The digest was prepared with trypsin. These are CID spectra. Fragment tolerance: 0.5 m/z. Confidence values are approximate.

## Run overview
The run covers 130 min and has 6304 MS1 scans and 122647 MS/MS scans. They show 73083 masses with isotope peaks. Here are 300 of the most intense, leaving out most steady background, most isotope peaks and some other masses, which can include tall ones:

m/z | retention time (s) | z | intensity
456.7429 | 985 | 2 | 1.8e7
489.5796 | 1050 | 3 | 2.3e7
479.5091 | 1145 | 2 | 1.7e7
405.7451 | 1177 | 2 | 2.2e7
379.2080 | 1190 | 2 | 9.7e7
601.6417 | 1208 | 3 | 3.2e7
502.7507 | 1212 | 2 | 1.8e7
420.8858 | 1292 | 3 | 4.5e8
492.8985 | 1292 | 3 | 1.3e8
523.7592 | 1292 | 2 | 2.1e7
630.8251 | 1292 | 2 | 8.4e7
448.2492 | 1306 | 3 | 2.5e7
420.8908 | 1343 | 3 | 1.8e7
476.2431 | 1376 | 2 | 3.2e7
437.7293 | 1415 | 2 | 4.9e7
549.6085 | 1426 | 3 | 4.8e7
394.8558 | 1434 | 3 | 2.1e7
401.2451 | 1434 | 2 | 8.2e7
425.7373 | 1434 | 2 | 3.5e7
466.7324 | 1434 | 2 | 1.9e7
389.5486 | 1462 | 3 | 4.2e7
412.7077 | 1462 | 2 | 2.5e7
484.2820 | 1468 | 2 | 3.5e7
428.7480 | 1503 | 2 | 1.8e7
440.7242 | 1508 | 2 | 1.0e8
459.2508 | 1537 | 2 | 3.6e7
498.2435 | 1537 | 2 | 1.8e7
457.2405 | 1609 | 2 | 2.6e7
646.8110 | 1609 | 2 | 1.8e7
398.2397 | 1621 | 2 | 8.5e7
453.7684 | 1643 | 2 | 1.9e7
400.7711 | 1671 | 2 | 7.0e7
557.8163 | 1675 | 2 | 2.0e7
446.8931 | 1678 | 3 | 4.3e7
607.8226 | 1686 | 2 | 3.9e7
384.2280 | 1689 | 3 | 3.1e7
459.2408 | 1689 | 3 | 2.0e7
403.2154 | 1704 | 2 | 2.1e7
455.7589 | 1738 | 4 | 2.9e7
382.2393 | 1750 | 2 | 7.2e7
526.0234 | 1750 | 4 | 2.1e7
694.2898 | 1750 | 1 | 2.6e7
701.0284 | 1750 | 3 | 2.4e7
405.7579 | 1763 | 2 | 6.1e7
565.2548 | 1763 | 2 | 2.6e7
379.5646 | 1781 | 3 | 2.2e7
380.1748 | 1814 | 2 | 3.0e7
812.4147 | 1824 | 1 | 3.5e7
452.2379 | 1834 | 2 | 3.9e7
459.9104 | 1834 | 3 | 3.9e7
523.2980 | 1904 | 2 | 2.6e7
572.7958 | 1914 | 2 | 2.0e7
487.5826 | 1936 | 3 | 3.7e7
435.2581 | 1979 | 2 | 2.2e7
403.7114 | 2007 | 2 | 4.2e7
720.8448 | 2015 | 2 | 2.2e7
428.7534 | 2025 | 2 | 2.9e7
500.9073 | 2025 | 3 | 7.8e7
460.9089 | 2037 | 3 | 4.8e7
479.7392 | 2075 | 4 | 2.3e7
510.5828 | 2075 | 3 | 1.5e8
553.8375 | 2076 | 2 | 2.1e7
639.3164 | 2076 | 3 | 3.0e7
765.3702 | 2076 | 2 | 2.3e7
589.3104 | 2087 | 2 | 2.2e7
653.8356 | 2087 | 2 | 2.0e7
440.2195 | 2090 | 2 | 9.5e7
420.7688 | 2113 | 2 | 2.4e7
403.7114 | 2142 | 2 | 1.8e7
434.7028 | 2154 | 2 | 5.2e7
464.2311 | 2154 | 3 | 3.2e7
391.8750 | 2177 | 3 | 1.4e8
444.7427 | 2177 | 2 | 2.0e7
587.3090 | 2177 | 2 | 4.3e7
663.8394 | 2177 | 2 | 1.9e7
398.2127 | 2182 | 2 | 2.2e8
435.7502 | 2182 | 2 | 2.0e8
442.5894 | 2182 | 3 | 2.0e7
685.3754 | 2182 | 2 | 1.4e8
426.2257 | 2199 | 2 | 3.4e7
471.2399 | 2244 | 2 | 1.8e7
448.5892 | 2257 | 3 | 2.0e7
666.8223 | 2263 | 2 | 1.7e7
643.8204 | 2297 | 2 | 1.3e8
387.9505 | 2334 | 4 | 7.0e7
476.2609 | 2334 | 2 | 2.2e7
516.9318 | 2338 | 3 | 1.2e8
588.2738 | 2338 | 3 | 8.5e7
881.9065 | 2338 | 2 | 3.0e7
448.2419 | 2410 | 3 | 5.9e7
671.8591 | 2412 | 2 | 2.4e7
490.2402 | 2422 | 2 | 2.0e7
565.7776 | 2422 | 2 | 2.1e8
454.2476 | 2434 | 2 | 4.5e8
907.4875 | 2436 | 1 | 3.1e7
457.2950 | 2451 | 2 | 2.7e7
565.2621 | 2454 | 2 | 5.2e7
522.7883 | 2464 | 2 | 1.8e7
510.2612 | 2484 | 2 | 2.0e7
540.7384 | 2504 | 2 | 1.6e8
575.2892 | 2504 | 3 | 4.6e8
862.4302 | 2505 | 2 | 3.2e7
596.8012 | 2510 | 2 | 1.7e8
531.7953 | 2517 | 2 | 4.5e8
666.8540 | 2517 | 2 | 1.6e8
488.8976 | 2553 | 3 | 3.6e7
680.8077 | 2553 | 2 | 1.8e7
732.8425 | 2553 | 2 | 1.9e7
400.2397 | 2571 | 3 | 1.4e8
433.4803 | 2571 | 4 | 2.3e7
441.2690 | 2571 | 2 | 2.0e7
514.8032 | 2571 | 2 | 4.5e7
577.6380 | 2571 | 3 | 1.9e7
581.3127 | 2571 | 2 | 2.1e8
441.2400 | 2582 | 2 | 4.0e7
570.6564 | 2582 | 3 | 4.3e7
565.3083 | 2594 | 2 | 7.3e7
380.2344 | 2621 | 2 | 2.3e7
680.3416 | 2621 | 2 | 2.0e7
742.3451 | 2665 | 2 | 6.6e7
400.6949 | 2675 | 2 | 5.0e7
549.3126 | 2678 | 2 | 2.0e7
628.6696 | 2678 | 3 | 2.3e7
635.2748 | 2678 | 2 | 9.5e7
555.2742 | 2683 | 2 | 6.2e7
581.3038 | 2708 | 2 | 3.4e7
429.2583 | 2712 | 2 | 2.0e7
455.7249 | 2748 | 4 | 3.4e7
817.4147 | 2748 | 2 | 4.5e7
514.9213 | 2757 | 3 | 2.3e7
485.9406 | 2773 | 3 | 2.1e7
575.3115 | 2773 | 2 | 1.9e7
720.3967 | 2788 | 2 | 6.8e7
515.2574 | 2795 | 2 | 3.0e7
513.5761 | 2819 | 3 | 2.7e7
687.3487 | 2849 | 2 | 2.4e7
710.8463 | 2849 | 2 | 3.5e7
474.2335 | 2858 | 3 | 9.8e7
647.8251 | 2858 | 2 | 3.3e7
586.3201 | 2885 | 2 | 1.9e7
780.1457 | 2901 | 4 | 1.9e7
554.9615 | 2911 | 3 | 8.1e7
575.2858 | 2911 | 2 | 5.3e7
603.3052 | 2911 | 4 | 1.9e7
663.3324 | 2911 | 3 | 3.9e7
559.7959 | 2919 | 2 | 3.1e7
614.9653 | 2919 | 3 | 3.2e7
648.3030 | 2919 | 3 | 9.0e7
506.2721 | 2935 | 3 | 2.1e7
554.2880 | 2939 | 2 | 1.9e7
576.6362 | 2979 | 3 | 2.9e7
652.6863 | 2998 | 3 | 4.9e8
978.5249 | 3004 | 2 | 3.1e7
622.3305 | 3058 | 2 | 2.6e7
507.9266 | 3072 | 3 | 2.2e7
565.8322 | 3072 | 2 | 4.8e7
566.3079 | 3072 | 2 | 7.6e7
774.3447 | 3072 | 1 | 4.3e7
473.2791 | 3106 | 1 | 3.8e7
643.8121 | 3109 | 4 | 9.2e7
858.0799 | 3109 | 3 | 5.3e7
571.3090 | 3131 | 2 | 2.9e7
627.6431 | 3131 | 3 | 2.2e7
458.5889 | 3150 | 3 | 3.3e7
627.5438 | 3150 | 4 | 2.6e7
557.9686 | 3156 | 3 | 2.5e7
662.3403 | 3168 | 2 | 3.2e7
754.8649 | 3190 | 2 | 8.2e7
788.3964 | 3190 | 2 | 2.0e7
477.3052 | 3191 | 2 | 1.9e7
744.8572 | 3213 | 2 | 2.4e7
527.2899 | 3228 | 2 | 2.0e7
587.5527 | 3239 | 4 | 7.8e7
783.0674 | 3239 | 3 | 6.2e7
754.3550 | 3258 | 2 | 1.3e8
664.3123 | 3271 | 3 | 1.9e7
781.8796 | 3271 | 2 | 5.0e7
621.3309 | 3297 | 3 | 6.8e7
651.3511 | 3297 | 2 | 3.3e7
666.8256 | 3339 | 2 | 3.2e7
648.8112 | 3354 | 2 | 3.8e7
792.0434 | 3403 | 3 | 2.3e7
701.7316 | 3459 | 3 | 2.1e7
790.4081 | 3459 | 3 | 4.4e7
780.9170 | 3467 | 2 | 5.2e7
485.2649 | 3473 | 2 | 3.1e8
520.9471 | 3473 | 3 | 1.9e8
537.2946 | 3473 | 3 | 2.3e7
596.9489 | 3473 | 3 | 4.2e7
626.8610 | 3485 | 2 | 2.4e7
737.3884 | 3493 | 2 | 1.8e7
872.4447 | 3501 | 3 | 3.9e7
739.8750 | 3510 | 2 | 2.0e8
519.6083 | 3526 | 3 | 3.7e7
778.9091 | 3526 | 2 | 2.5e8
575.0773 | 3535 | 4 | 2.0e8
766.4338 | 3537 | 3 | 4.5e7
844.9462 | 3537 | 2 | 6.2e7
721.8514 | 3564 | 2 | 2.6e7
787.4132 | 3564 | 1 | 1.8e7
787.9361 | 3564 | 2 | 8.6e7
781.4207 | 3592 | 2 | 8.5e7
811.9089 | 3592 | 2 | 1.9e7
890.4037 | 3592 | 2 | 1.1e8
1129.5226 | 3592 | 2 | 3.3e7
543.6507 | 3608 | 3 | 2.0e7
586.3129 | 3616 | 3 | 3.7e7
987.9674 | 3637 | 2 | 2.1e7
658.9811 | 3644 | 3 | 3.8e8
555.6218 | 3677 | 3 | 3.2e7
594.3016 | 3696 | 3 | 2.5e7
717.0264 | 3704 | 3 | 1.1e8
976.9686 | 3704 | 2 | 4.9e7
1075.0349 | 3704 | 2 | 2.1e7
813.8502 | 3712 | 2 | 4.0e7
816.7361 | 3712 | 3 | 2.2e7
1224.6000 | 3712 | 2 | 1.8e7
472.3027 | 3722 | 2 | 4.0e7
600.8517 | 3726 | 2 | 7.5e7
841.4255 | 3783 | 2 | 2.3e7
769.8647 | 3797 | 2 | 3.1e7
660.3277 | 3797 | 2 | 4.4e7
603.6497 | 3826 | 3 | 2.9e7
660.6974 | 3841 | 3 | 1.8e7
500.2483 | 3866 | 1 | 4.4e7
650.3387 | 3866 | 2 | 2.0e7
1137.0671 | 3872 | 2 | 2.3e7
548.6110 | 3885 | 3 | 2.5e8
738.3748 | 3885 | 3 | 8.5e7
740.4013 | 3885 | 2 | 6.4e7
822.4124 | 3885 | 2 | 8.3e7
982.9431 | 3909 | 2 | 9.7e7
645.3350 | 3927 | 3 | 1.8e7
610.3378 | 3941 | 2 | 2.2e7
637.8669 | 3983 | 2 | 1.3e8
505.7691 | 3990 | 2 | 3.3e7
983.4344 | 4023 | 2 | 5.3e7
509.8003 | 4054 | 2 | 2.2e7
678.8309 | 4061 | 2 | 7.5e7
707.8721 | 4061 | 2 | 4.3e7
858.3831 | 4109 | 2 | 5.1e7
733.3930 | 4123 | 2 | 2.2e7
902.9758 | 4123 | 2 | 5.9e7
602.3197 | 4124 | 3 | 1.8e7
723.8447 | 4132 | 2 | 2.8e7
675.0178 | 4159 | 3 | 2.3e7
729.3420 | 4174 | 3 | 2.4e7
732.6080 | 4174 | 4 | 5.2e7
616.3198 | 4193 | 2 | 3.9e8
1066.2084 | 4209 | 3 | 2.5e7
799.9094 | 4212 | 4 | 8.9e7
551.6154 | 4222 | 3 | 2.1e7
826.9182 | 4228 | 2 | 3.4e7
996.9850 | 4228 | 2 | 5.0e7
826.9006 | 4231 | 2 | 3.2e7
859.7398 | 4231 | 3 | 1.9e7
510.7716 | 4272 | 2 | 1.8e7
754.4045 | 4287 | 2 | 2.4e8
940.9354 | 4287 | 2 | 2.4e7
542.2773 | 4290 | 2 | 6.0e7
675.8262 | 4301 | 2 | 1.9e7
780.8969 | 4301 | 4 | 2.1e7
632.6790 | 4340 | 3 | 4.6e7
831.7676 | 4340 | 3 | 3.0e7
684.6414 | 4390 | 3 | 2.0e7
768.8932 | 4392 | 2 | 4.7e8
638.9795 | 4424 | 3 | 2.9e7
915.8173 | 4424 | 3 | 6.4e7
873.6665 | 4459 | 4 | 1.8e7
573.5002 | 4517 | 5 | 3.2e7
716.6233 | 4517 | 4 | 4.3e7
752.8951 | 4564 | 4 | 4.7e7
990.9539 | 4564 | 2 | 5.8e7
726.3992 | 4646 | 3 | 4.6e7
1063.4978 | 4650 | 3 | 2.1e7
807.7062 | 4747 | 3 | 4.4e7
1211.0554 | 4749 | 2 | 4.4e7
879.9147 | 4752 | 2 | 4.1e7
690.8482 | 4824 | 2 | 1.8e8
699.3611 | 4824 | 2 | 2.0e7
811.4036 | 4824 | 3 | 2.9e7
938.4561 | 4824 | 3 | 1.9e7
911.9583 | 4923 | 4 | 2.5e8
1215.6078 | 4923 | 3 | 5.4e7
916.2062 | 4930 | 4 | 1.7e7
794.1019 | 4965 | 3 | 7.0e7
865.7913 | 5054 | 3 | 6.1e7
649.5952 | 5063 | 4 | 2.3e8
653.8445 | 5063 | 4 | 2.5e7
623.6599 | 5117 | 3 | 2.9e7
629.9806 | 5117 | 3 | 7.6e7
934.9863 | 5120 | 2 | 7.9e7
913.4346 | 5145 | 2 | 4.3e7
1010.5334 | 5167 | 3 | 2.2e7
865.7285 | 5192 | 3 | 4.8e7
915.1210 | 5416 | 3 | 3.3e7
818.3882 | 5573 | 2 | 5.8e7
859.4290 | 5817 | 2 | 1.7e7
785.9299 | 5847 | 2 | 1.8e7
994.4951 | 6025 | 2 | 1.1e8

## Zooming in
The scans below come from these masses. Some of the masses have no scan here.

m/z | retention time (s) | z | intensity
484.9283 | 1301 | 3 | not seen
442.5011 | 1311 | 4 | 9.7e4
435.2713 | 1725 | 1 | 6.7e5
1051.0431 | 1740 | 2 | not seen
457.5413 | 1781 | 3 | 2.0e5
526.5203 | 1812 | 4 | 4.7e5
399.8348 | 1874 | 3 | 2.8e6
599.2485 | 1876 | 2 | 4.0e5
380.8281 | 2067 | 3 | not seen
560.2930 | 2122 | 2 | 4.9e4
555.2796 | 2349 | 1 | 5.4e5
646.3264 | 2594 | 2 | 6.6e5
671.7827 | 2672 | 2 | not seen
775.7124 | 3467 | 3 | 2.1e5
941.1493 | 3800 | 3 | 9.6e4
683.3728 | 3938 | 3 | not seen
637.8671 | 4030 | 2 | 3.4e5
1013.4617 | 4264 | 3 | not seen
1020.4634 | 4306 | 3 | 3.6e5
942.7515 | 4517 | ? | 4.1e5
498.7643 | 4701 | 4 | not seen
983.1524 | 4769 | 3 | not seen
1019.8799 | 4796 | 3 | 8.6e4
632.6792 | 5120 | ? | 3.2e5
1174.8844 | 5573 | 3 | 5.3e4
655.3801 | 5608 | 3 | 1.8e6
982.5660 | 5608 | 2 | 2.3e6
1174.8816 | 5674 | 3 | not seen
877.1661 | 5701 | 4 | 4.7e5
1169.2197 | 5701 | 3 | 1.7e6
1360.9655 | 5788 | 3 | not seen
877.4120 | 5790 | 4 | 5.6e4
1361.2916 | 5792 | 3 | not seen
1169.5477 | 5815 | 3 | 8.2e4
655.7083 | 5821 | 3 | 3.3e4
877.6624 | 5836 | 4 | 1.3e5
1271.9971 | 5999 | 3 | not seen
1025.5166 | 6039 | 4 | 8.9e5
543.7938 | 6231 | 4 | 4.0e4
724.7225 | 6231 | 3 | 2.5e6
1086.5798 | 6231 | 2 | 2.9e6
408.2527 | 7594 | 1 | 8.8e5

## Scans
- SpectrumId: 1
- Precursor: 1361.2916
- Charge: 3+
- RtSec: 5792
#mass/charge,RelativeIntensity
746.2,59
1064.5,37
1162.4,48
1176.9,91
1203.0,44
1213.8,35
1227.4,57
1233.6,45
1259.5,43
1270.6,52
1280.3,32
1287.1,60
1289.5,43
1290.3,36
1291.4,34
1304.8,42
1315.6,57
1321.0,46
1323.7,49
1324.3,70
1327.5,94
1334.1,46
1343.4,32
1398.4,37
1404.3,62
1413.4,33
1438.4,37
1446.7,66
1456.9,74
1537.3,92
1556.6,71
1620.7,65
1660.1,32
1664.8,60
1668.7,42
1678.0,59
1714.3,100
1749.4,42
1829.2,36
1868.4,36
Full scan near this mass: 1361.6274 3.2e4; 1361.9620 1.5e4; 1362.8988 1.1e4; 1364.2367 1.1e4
Best candidate: IGNEGLAADLTDDPDTEEALKEFDFLVTAEDGEGAGEAR via the M+1 peak (very low, 30%); or IGN(deam)EGLAADLTDDPDTEEALKEFDFLVTAEDGEGAGEAR (very low, 25%); or another sequence or form (low, 45%)
A deamidated peptide is hard to tell from a heavier isotope of the unmodified one.
Fragment assignments, assuming the first:
746.2	y8
1162.4	y12
1620.7	y30++
1714.3	y32++
1749.4	y33++
1668.7	b31++

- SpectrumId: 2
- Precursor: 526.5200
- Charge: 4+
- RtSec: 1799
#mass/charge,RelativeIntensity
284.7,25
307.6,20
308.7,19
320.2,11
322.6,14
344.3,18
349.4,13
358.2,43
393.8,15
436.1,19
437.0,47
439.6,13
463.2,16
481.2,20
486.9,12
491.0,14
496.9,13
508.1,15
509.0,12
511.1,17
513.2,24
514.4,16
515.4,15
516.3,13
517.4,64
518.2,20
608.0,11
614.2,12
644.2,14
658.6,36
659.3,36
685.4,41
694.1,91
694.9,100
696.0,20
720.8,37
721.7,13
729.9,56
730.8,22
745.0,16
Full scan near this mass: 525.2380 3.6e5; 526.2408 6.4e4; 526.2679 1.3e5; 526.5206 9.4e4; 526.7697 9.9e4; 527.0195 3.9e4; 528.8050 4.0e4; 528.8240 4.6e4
Best candidate: IRDQMAATEQDKTPLQQ(deam)K via the M+1 peak (medium, 75%); or IRDQMAATEQ(deam)DKTPLQQK via the M+1 peak (very low, 15%)
Fragment assignments, assuming the first:
517.4	y4
614.2	y5
659.3	y11++
729.9	y13++
513.2	b4
644.2	b5
322.6	b5++
393.8	b7++
745.0	b13++
358.2	b6++ or y6++
685.4	b12-H2O++ or y12-H2O++
694.1	b12++ or y12++

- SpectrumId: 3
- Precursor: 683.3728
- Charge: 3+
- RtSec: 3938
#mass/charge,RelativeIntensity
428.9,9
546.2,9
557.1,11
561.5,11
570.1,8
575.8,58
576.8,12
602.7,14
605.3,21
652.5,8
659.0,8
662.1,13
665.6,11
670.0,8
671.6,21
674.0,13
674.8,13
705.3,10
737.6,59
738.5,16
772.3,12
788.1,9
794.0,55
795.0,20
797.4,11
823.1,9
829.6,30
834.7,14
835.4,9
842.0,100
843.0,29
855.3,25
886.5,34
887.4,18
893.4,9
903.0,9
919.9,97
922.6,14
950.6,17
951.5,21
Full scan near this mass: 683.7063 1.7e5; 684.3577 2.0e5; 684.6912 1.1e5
Best candidate: FGANAILGVSLAVC(cam)KAGAAEK via the M+1 peak (fairly high, 90%)
Fragment assignments:
834.7	y8
652.5	y13++
737.6	y15++
794.0	y16++
829.6	y17++
842.0	b18-H2O++
886.5	y18++ or b19++

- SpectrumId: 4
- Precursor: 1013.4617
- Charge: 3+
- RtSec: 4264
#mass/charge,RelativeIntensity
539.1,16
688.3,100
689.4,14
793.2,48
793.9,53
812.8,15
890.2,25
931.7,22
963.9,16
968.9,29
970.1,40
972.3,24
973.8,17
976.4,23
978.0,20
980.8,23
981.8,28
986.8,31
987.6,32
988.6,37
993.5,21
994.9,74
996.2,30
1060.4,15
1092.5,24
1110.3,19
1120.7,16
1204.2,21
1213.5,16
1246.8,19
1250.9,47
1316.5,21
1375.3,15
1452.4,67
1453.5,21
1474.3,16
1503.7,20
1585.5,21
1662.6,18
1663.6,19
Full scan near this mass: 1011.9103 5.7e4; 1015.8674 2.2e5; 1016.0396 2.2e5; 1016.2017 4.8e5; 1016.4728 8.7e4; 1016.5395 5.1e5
Best candidate: LLNQEEGEYYNVPIPEGDEEGNMELR via the M+1 peak (low, 40%); or LLN(deam)QEEGEYYNVPIPEGDEEGNMELR (very low, 5%); or LLNQEEGEYYN(deam)VPIPEGDEEGNMELR (very low, 5%); or LLNQ(deam)EEGEYYNVPIPEGDEEGNMELR (very low, 5%); or another sequence or form (low, 45%)
Fragment assignments, assuming the first:
1092.5	y9
688.3	y12++
1585.5	y14
793.2	y14++
981.8	y17++
1452.4	b12
1662.6	b14
973.8	b17++
972.3	y17-H2O++
1375.3	y12 or b24++
1453.5	b12 isotope
1663.6	b14 isotope

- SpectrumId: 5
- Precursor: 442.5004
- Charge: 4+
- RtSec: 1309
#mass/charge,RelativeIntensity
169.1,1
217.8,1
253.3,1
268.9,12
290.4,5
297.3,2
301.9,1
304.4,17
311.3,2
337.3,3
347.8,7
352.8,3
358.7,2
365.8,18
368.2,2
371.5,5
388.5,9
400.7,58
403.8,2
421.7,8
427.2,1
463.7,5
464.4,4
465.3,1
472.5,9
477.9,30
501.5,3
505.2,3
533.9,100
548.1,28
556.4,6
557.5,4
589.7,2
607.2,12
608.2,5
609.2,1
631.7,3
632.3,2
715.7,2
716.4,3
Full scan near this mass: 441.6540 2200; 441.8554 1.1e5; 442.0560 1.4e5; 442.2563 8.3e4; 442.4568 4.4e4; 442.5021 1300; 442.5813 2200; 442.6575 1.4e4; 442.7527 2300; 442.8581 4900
Best candidate: PAPAPAPAPAPAKPKEEK (fairly high, 90%)
Fragment assignments:
548.1	y10++
365.8	y10+++
631.7	y12++
477.9	y14+++
501.5	y15+++
533.9	y16+++
337.3	b4

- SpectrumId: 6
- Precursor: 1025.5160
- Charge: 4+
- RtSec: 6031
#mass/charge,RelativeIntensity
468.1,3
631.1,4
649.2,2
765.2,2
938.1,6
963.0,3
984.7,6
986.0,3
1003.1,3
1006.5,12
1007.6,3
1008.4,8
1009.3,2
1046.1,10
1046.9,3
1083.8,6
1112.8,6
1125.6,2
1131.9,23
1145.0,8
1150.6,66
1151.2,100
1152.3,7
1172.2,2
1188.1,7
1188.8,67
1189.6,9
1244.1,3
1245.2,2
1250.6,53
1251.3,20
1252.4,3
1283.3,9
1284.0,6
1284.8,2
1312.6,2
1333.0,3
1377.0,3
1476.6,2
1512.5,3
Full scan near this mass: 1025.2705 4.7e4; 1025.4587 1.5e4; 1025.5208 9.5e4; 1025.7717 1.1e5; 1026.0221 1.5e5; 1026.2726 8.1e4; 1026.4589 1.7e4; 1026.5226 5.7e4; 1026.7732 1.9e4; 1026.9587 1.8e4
Best candidate: YSVWIGGSILASLSTFQQMWITKQEYDEAGPSIVHR via the M+1 peak (low, 45%); or YSVWIGGSILASLSTFQQ(deam)MWITKQEYDEAGPSIVHR (very low, 20%); or YSVWIGGSILASLSTFQQMWITKQ(deam)EYDEAGPSIVHR (very low, 15%); or YSVWIGGSILASLSTFQ(deam)QMWITKQEYDEAGPSIVHR (very low, 5%); or another sequence or form (very low, 15%)
Fragment assignments, assuming the first:
1333.0	y22++
984.7	y25+++
1046.1	y27+++
1083.8	y28+++
1131.9	y30+++
1150.6	y31+++
1250.6	y33+++
1283.3	y34+++
649.2	b5

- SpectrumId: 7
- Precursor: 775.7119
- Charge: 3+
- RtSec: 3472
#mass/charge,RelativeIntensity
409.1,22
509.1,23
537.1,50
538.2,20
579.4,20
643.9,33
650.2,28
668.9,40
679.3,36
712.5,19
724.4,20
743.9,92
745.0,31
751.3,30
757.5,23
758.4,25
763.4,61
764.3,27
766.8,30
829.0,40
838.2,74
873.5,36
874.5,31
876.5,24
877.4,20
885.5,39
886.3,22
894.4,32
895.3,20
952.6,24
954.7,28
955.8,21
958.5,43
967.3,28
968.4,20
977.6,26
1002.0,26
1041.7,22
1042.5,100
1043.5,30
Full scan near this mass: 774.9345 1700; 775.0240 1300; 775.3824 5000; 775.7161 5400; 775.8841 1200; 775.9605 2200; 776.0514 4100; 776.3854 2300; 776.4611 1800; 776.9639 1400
Best candidate: LQEEMLQREEAESTLQSFR via the M+1 peak (fairly high, 90%)
Fragment assignments:
409.1	y3
537.1	y4
650.2	y5
751.3	y6
967.3	y8
977.6	y16++
1041.7	y17++
579.4	b9++
643.9	b10++
679.3	b11++
743.9	b12++
894.4	b15++
958.5	b16++
1002.0	b17++
838.2	y7 or b14++
538.2	y4 isotope
968.4	y8 isotope

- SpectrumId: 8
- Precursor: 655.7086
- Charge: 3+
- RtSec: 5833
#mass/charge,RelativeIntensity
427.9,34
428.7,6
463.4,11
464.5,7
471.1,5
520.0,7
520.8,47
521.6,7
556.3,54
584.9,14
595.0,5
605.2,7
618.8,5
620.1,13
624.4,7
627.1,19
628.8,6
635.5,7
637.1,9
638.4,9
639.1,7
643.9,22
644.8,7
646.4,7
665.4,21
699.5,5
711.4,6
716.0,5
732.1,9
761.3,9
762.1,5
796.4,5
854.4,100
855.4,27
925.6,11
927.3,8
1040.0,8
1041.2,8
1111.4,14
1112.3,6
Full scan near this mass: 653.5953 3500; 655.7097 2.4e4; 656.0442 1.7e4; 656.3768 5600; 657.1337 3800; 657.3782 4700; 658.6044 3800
Best candidate: INQDPQ(deam)VMLAPLISIALK (medium, 65%); or IN(deam)QDPQVMLAPLISIALK (very low, 15%); or INQ(deam)DPQVMLAPLISIALK (very low, 5%); or another sequence or form (very low, 15%)
These differ only in where the modification sits.
Fragment assignments, assuming the first:
854.4	y8
427.9	y8++
925.6	y9
463.4	y9++
520.0	y10++
699.5	y13++
471.1	b4
796.4	b7
927.3	b8
520.8	b9++
1111.4	b10
556.3	b10++
761.3	b14++
855.4	y8 isotope
1112.3	b10 isotope

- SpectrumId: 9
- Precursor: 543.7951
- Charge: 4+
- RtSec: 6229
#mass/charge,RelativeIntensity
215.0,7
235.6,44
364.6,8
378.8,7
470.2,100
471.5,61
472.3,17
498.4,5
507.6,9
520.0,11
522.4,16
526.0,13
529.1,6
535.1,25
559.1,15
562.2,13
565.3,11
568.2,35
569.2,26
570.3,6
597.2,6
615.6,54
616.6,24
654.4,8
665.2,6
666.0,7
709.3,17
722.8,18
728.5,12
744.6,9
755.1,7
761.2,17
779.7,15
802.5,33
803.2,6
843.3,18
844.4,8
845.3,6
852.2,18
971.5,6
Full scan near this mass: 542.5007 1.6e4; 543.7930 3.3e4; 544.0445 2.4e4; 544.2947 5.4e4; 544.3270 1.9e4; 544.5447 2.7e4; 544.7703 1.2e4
Best candidate: TLWTILDVTDQMWVPVVR (high, 99%)
Fragment assignments:
470.2	y4
235.6	y4++
565.3	y9++
665.2	y11++
722.8	y12++
779.7	y13++
215.0	b2
728.5	b6
843.3	b7
522.4	b9++
709.3	b12++
802.5	b13++
852.2	b14++
597.2	b5-H2O
615.6	y10++ or b5
844.4	b7 isotope

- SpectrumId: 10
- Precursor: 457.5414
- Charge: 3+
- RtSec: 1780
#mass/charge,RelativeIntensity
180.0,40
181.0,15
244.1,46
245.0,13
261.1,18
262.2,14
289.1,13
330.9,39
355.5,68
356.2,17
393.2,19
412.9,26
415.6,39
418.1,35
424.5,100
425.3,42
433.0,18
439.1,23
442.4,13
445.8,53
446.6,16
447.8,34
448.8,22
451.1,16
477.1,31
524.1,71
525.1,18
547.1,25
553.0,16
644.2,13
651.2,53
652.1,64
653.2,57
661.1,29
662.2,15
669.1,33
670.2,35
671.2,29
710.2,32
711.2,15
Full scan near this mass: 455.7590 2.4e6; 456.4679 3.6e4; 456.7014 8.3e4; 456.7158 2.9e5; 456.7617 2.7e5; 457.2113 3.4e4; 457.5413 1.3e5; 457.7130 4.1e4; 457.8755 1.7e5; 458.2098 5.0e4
Best candidate: HGESLWNQ(deam)ENR (fairly high, 90%); or HGESLWN(deam)QENR (very low, 5%)
These differ only in where the modification sits.
Fragment assignments, assuming the first:
289.1	y2
418.1	y3
547.1	y4
661.1	y5
330.9	y5++
424.5	y6++
710.2	b6
355.5	b6++
412.9	b7++
477.1	b8++
644.2	y5-NH3
524.1	b5 or y8++
662.2	y5 isotope
711.2	b6 isotope

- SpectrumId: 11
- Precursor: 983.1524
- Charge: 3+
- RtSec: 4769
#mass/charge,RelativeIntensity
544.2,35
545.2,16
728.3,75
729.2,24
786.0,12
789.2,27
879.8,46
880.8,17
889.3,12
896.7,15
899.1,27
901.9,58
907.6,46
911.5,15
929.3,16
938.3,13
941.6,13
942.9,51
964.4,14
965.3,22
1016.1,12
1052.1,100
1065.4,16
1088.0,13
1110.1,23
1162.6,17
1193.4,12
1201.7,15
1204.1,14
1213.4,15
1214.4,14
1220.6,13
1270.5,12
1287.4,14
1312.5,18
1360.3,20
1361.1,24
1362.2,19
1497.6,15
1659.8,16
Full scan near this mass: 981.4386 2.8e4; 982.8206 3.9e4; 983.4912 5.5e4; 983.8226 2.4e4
Best candidate: LIPDTPYSVNIVALYSDGEGNPSPSQGR via the M+1 peak (medium, 75%); or another sequence or form (very low, 25%)
Fragment assignments:
544.2	y5
728.3	y7
899.1	y9
1287.4	y13
1204.1	y23++
1361.1	y26++
1213.4	b11
1312.5	b12
1659.8	b15
1110.1	b21++
1270.5	y13-NH3
545.2	y5 isotope
729.2	y7 isotope
1214.4	b11 isotope

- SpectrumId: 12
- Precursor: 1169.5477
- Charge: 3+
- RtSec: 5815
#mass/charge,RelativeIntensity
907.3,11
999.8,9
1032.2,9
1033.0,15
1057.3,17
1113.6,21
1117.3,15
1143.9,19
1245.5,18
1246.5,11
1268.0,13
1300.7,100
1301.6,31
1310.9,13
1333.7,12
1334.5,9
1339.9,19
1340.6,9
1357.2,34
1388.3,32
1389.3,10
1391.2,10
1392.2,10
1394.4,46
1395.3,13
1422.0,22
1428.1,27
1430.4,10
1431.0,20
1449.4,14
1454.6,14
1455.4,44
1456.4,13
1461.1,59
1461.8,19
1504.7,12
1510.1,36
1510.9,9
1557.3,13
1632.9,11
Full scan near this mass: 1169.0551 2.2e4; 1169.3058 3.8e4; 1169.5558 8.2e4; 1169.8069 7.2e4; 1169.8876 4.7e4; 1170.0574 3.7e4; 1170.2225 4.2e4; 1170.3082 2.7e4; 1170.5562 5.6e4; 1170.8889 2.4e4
Best candidate: IEFEQFLPMMQAISNNKDQ(deam)GGYEDFVEGLR (very low, 15%); or IEFEQFLPMMQAISNN(deam)KDQGGYEDFVEGLR (very low, 10%); or IEFEQFLPMMQAISN(deam)NKDQGGYEDFVEGLR (very low, 10%); or IEFEQFLPMMQ(deam)AISNNKDQGGYEDFVEGLR (very low, 5%); or another sequence or form (low, 60%)
These differ only in where the modification sits.
Fragment assignments, assuming the first:
1057.3	y19++
1300.7	y23++
1357.2	y24++
1431.0	y25++
1632.9	y28++
907.3	b7
1394.4	b24++

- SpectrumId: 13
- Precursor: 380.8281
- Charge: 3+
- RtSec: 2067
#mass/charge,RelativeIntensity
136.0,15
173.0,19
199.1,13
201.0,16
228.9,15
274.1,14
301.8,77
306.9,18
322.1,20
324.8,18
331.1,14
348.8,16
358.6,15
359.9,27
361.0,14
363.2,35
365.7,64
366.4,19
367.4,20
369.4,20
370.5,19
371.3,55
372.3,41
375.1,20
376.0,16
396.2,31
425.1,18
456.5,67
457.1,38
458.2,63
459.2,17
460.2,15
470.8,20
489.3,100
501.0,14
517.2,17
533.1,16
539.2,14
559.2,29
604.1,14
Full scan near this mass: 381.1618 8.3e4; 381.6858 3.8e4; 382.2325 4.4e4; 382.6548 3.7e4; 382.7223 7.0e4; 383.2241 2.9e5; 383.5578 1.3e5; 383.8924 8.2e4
Best candidate: YWHDNCFR (high, 98%)
Fragment assignments:
322.1	y2
425.1	y3
539.2	y4
396.2	y6++
489.3	y7++
301.8	b4++
358.6	b5++
375.1	p-H2O+++
136.0	imm(Y)

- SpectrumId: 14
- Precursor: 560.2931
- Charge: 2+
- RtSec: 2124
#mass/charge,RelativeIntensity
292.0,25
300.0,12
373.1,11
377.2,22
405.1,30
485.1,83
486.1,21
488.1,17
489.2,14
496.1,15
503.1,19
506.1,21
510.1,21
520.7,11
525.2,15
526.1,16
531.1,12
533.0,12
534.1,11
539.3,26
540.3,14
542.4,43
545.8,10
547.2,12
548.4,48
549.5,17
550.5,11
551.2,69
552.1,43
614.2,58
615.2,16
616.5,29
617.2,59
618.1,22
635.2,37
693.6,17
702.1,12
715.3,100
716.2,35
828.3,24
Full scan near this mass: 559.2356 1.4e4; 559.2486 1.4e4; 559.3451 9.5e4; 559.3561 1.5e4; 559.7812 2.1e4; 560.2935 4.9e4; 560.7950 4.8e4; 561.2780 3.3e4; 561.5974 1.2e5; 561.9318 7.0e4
Best candidate: not identified

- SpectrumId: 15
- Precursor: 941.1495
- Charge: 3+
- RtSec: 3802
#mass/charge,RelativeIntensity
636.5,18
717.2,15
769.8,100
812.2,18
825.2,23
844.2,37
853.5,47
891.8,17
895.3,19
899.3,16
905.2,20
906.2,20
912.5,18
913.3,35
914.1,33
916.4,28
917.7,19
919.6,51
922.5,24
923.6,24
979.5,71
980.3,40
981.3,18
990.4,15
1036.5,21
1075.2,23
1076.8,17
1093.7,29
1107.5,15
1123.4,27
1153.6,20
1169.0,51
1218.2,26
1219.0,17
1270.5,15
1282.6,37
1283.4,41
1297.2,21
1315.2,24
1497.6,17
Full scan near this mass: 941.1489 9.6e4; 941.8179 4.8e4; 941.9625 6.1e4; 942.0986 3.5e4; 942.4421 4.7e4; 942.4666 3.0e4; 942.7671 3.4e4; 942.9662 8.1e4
Best candidate: QKEVNENFAIDLIAQQPVNEVEHR via the M+1 peak (medium, 65%); or another sequence or form (very low, 35%)
Fragment assignments:
979.5	y8
1107.5	y9
916.4	y16++
990.4	y17++
1169.0	y20++
1218.2	y21++
1282.6	y22++
1076.8	b19++
1270.5	b11-H2O
912.5	b16-H2O++
980.3	y8 isotope

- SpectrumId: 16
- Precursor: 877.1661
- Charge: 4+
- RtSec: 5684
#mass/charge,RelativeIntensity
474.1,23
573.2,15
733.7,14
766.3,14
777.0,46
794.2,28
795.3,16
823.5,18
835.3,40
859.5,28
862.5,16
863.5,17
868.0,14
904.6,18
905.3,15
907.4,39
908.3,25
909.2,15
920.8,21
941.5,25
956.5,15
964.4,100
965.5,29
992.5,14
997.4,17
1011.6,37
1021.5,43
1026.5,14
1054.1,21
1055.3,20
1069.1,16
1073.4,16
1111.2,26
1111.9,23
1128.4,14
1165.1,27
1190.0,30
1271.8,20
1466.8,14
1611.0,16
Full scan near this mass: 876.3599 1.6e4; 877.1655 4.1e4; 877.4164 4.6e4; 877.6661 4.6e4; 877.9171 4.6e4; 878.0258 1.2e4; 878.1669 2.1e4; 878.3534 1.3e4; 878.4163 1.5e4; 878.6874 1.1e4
Best candidate: IEFEQFLPMMQAISNNKDQGGYEDFVEGLR (fairly high, 90%)
Fragment assignments:
474.1	y4
573.2	y5
835.3	y7
920.8	y16++
1021.5	y18++
794.2	b6
907.4	b7
1011.6	b17++
1069.1	b18++
1190.0	b21++
1271.8	b22++
766.3	a6
964.4	y8 or y17++
795.3	b6 isotope
908.3	b7 isotope

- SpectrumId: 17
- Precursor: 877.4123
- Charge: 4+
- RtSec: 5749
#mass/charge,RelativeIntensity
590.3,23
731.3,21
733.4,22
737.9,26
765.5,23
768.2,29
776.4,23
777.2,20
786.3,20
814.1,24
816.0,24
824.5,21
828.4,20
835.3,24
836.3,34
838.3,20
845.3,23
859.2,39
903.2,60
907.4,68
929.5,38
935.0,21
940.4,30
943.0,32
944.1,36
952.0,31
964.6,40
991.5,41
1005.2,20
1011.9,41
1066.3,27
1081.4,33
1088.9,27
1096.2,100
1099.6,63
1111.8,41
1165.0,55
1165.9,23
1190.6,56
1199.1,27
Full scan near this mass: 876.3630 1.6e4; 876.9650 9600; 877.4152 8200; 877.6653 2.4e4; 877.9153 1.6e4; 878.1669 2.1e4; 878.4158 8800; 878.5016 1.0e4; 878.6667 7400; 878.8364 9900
Best candidate: unknown

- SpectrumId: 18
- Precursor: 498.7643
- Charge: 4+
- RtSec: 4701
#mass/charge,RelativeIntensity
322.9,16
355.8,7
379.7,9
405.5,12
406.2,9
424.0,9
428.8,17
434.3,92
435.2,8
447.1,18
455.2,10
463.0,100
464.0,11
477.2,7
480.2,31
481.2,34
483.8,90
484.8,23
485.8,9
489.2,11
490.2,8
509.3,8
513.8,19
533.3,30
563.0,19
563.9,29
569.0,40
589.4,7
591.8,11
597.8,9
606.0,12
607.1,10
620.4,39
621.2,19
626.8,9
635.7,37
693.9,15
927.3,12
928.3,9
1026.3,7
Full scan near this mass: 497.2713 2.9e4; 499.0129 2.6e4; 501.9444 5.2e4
Best candidate: ISFEEFCAVVGGLDIHKK (high, 99%)
Fragment assignments:
434.3	y8++
483.8	y9++
533.3	y10++
569.0	y11++
379.7	y11+++
693.9	y13++
463.0	y13+++
477.2	b4
927.3	b8
1026.3	b9
513.8	b9++
591.8	b11++
620.4	y12++ or b12++

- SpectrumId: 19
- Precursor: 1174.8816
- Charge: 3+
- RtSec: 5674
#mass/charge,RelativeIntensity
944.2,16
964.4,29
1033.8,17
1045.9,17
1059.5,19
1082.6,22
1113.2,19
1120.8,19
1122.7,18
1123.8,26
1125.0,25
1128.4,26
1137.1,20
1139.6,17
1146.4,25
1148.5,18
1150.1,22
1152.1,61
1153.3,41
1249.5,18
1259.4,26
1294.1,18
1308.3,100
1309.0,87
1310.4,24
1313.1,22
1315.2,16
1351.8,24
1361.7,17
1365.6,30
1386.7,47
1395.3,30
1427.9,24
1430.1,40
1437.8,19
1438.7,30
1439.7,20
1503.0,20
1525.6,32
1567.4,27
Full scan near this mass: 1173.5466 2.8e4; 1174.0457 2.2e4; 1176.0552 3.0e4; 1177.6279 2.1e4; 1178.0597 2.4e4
Best candidate: IEFEQFLPM(ox)MQAISNNKDQGGYEDFVEGLR via the M+1 peak (very low, 15%); or IEFEQFLPM(ox)MQAISNNKDQ(deam)GGYEDFVEGLR (very low, 5%); or IEFEQFLPM(ox)MQAISNN(deam)KDQGGYEDFVEGLR (very low, 5%); or IEFEQFLPMM(ox)QAISNNKDQ(deam)GGYEDFVEGLR (very low, 5%); or another sequence or form (medium, 70%)
Fragment assignments, assuming the first:
964.4	y8
1120.8	y20++
1308.3	y23++
1137.1	y29+++

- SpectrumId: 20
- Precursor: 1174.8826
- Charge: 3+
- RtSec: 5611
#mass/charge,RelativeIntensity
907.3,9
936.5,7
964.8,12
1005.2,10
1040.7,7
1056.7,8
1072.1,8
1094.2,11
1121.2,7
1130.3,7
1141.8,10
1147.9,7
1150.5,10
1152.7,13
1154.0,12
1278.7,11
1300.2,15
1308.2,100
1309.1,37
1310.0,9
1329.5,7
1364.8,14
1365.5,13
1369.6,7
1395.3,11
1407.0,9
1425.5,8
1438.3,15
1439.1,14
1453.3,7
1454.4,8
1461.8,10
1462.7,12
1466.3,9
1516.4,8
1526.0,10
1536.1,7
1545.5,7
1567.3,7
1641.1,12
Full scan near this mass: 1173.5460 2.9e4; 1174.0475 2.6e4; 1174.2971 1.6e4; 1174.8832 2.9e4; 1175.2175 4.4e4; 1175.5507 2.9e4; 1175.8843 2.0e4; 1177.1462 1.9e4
Best candidate: IEFEQFLPM(ox)MQAISNNKDQGGYEDFVEGLR via the M+1 peak (low, 50%); or another sequence or form (low, 50%)
Fragment assignments:
1369.6	y12
1056.7	y19++
1308.2	y23++
1364.8	y24++
1438.3	y25++
1094.2	y28+++
907.3	b7
1466.3	b25-H2O++

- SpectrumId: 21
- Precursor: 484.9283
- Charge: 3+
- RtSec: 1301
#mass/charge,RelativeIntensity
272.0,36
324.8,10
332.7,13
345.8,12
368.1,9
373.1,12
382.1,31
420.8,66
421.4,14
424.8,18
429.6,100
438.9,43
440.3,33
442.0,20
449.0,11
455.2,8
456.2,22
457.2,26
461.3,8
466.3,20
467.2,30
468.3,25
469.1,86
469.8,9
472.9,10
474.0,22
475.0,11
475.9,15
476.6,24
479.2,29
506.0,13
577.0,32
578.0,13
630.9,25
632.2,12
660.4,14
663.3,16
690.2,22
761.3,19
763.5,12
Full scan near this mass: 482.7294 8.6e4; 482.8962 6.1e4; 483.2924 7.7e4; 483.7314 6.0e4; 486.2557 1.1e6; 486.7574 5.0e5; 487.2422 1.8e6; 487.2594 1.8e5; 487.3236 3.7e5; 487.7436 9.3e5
Best candidate: KVLHGEVIAEKDD (fairly high, 90%)
Fragment assignments:
577.0	y5
690.2	y6
345.8	y6++
332.7	b6++
763.5	b7
382.1	b7++
438.9	b8++
660.4	b12++
461.3	b4-NH3
578.0	y5 isotope

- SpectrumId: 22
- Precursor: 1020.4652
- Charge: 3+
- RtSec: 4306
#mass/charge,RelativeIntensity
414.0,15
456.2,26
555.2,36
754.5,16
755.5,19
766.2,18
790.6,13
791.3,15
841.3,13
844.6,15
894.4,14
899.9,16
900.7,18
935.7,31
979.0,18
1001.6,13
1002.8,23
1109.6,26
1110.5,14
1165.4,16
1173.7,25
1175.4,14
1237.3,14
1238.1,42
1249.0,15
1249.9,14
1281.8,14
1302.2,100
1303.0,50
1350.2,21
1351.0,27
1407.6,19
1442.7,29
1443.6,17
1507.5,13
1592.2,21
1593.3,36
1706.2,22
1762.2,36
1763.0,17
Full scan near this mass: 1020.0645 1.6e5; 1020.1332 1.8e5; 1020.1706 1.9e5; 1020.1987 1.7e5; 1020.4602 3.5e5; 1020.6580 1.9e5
Best candidate: DHGEVGMEEEPFALGAEASNFQQEPIAR via the M+1 peak (medium, 65%); or another sequence or form (very low, 35%)
Fragment assignments:
456.2	y4
841.3	y7
899.9	b17++
935.7	b18++
979.0	b19++
1109.6	b21++
1173.7	b22++
1237.3	b23++
1302.2	b24++
1351.0	b25++
1407.6	b26++
1442.7	b27++ or y13-H2O

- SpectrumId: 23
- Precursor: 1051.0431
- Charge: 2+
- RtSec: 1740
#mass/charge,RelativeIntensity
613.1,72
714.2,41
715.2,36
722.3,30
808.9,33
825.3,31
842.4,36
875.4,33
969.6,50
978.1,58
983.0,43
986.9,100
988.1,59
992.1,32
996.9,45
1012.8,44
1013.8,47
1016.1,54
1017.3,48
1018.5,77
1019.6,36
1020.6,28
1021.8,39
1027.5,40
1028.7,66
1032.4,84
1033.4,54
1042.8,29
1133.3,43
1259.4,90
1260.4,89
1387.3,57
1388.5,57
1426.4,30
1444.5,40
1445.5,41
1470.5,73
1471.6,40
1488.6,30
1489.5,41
Best candidate: IRDQMAATEQDKTPLQQK (fairly high, 90%)
Fragment assignments:
613.1	y5
714.2	y6
842.4	y7
1259.4	b11
1488.6	b13
1470.5	b13-H2O
1042.8	p-NH3++
1260.4	b11 isotope
1471.6	b13-H2O isotope

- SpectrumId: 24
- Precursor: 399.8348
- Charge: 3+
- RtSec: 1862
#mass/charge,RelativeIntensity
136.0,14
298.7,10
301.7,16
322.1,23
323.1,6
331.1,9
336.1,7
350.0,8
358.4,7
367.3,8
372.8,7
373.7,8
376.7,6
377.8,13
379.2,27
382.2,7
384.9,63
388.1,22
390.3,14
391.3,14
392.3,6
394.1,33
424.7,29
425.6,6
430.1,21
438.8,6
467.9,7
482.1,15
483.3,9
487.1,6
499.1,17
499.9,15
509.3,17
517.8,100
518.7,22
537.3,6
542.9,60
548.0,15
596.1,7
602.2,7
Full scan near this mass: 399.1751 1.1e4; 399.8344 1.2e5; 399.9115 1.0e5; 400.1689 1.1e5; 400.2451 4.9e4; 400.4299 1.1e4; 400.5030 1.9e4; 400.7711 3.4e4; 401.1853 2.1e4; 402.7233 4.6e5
Compared with scan 13, this peptide measures about 57.02 Da heavier. The peaks in common include scan 13's b4++ and y2. Moved by the same mass, divided by the ion's charge: scan 13's y3 to 482.1, y4 to 596.1, y6++ to 424.7, y7++ to 517.8.
Best candidate: YWHDNC(cam)FR (high, 99%)
Fragment assignments:
322.1	y2
482.1	y3
596.1	y4
298.7	y4++
424.7	y6++
517.8	y7++
350.0	b2
487.1	b3
602.2	b4
301.7	b4++
438.8	b6++
394.1	p-H2O+++
136.0	imm(Y)

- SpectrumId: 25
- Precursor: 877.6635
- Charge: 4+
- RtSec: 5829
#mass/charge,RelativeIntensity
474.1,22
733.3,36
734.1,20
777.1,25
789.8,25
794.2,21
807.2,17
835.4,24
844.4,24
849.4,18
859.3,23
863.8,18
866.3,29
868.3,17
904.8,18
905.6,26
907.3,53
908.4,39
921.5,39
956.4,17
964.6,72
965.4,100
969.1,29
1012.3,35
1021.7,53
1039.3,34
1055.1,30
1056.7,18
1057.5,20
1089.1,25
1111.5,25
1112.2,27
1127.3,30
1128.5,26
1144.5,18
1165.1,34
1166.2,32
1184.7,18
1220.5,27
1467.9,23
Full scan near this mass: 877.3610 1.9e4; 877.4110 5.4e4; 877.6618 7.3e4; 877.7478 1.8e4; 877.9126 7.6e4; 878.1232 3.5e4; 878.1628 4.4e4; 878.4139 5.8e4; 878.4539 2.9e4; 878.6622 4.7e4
Best candidate: IEFEQFLPMMQAISN(deam)NKDQGGYEDFVEGLR via the M+1 peak (medium, 75%); or another sequence or form (very low, 25%)
Fragment assignments:
474.1	y4
835.4	y7
1127.3	y9
1184.7	y10
863.8	y15++
921.5	y16++
965.4	y17++
1021.7	y18++
1057.5	y19++
1089.1	y28+++
794.2	b6
907.3	b7
733.3	b12++
789.8	b13++
1012.3	b17++
1467.9	b25++
908.4	b7 isotope
1128.5	y9 isotope

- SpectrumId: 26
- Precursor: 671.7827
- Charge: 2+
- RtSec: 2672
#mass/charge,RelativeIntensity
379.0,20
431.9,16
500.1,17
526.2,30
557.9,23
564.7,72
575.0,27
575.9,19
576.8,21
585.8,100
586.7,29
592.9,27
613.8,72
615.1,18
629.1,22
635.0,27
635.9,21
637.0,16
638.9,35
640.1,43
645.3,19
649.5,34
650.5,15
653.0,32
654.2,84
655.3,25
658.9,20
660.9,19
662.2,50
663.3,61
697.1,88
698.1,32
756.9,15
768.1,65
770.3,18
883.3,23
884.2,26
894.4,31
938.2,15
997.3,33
Best candidate: VDMNDAGNFTCR (high, 99%)
Fragment assignments:
379.0	y3
526.2	y4
640.1	y5
697.1	y6
768.1	y7
883.3	y8
997.3	y9
564.7	y10++
575.0	b5
629.1	b6-NH3
698.1	y6 isotope

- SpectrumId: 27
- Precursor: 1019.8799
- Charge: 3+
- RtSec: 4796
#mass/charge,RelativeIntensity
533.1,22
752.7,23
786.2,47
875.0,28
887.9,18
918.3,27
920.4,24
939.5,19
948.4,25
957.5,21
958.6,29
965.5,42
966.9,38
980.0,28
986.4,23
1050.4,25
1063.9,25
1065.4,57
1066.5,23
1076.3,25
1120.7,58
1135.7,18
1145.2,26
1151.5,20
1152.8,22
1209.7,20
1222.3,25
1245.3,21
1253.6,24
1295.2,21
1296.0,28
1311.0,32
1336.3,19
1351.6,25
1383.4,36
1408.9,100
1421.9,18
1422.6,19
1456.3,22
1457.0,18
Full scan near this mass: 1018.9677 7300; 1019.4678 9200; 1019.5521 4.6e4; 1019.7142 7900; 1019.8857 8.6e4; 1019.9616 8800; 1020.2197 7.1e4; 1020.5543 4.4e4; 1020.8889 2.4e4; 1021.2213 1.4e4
Best candidate: QLLLTADDRVNPCIGGVILFHETLYEK (fairly high, 85%); or another sequence or form (very low, 15%)
Fragment assignments:
966.9	y17++
1209.7	y21++
1296.0	y23++
1408.9	y25++
1253.6	b23++
1456.3	b26++ or y26-H2O++

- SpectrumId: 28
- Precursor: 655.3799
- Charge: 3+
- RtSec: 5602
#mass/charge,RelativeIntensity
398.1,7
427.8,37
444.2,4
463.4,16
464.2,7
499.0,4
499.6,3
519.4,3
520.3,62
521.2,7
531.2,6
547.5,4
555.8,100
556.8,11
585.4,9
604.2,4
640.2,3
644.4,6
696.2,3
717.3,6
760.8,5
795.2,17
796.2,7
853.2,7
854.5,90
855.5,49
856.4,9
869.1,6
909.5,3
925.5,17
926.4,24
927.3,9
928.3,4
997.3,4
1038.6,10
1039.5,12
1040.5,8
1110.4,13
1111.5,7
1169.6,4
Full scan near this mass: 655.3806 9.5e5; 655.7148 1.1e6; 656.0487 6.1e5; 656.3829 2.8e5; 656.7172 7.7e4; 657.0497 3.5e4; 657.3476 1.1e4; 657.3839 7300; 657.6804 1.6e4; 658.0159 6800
Best candidate: INQDPQVMLAPLISIALK (high, 99%)
Fragment assignments:
444.2	y4
531.2	y5
644.4	y6
854.5	y8
427.8	y8++
925.5	y9
463.4	y9++
1038.6	y10
1169.6	y11
585.4	y11++
869.1	y16++
696.2	b6
795.2	b7
1039.5	b9
1110.4	b10
555.8	b10++
604.2	b11++
717.3	b13++
760.8	b14++
909.5	b17++
520.3	b9++ or y10++
926.4	b8 or y17++
796.2	b7 isotope
855.5	y8 isotope
1040.5	b9 isotope
1111.5	b10 isotope

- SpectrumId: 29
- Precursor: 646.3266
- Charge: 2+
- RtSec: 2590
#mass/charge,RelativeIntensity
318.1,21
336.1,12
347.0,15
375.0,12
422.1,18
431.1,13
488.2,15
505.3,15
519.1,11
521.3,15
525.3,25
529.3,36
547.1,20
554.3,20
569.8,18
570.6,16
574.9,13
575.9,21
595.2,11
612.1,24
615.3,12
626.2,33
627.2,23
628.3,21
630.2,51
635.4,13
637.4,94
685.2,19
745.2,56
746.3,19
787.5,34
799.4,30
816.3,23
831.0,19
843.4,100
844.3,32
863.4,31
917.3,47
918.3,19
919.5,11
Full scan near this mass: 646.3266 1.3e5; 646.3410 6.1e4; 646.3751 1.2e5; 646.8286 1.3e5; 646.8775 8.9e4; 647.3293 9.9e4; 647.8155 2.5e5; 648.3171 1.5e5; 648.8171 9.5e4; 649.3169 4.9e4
Best candidate: MSGVTATPPGAFR (fairly high, 90%)
Fragment assignments:
745.2	y7
816.3	y8
917.3	y9
375.0	b4
630.2	b7-H2O
347.0	a4
519.1	a6
547.1	b6 or y5
637.4	p-H2O++
746.3	y7 isotope
918.3	y9 isotope

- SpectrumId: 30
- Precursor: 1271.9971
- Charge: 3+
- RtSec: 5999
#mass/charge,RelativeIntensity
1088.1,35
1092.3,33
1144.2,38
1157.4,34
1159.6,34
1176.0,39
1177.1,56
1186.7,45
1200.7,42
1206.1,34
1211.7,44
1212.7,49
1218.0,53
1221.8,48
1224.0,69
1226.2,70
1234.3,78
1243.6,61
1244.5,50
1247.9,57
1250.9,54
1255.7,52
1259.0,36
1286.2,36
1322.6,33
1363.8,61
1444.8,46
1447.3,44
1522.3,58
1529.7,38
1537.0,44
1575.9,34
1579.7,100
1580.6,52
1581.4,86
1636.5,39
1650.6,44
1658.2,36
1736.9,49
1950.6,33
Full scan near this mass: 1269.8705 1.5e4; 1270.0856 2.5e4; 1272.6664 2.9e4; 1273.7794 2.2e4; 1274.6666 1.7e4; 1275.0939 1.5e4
Best candidate: VWVN(deam)GNKPGFIQFLGETQFAPGQWAGIVLDEPIGK (very low, 15%); or VWVNGNKPGFIQFLGETQFAPGQWAGIVLDEPIGK via the M+1 peak (very low, 10%); or VWVNGNKPGFIQ(deam)FLGETQFAPGQWAGIVLDEPIGK (very low, 5%); or another sequence or form (medium, 70%)
Fragment assignments, assuming the first:
1579.7	y15
1658.2	y31++
1144.2	y32+++
1177.1	y33+++
1259.0	b23++
1522.3	b28++
1636.5	b30++
1580.6	y15 isotope

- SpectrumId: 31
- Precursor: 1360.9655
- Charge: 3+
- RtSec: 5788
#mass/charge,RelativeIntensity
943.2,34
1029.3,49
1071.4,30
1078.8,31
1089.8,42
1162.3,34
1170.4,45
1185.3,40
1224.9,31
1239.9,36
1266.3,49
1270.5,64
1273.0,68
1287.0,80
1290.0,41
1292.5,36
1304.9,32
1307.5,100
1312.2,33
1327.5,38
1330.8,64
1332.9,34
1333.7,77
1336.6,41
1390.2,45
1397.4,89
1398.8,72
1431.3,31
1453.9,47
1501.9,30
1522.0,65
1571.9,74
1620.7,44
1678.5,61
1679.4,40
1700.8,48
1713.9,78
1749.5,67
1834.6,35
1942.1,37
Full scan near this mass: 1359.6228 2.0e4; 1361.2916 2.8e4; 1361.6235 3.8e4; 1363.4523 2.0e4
Best candidate: IGNEGLAADLTDDPDTEEALKEFDFLVTAEDGEGAGEAR (fairly high, 90%)
Fragment assignments:
1162.3	y12
1292.5	y24++
1398.8	y26++
1620.7	y30++
1678.5	y31++
1713.9	y32++
1749.5	y33++
1834.6	y35++
1170.4	b12

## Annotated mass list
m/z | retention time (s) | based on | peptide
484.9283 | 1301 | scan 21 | KVLHGEVIAEKDD
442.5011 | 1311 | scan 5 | PAPAPAPAPAPAKPKEEK
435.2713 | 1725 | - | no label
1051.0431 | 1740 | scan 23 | IRDQMAATEQDKTPLQQK
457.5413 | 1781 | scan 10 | HGESLWNQ(deam)ENR (site uncertain)
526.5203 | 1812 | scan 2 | IRDQMAATEQDKTPLQQ(deam)K via the M+1 peak (uncertain)
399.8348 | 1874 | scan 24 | YWHDNC(cam)FR
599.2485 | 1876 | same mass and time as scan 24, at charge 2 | YWHDNC(cam)FR
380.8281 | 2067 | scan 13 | YWHDNCFR
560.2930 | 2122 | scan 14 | no label
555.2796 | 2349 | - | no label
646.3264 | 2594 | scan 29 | MSGVTATPPGAFR
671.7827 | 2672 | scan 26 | VDMNDAGNFTCR
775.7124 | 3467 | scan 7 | LQEEMLQREEAESTLQSFR via the M+1 peak
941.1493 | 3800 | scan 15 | QKEVNENFAIDLIAQQPVNEVEHR via the M+1 peak (uncertain)
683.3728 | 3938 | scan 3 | FGANAILGVSLAVC(cam)KAGAAEK via the M+1 peak
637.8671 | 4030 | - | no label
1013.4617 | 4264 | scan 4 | LLNQEEGEYYNVPIPEGDEEGNMELR via the M+1 peak (only a guess)
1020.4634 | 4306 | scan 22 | DHGEVGMEEEPFALGAEASNFQQEPIAR via the M+1 peak (uncertain)
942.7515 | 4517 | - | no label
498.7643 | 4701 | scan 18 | ISFEEFCAVVGGLDIHKK
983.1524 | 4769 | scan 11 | LIPDTPYSVNIVALYSDGEGNPSPSQGR via the M+1 peak (uncertain)
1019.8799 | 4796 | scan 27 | QLLLTADDRVNPCIGGVILFHETLYEK
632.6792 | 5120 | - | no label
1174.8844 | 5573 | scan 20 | IEFEQFLPM(ox)MQAISNNKDQGGYEDFVEGLR via the M+1 peak (uncertain)
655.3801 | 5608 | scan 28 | INQDPQVMLAPLISIALK
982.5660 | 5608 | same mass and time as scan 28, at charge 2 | INQDPQVMLAPLISIALK
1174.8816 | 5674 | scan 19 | IEFEQFLPM(ox)MQAISNNKDQGGYEDFVEGLR via the M+1 peak (only a guess)
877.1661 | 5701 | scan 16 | IEFEQFLPMMQAISNNKDQGGYEDFVEGLR
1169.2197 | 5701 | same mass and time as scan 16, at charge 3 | IEFEQFLPMMQAISNNKDQGGYEDFVEGLR
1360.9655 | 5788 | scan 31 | IGNEGLAADLTDDPDTEEALKEFDFLVTAEDGEGAGEAR
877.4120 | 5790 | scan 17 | no label
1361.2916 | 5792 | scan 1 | IGNEGLAADLTDDPDTEEALKEFDFLVTAEDGEGAGEAR via the M+1 peak (only a guess)
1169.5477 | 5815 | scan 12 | IEFEQFLPMMQAISNNKDQ(deam)GGYEDFVEGLR (only a guess)
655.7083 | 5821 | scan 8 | INQDPQ(deam)VMLAPLISIALK (site uncertain)
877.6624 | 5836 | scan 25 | IEFEQFLPMMQAISN(deam)NKDQGGYEDFVEGLR via the M+1 peak (uncertain)
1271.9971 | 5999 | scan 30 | VWVN(deam)GNKPGFIQFLGETQFAPGQWAGIVLDEPIGK (only a guess)
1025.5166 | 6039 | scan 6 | YSVWIGGSILASLSTFQQMWITKQEYDEAGPSIVHR via the M+1 peak (modification uncertain)
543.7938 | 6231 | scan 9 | TLWTILDVTDQMWVPVVR
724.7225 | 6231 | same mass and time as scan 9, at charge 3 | TLWTILDVTDQMWVPVVR
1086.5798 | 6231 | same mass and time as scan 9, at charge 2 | TLWTILDVTDQMWVPVVR
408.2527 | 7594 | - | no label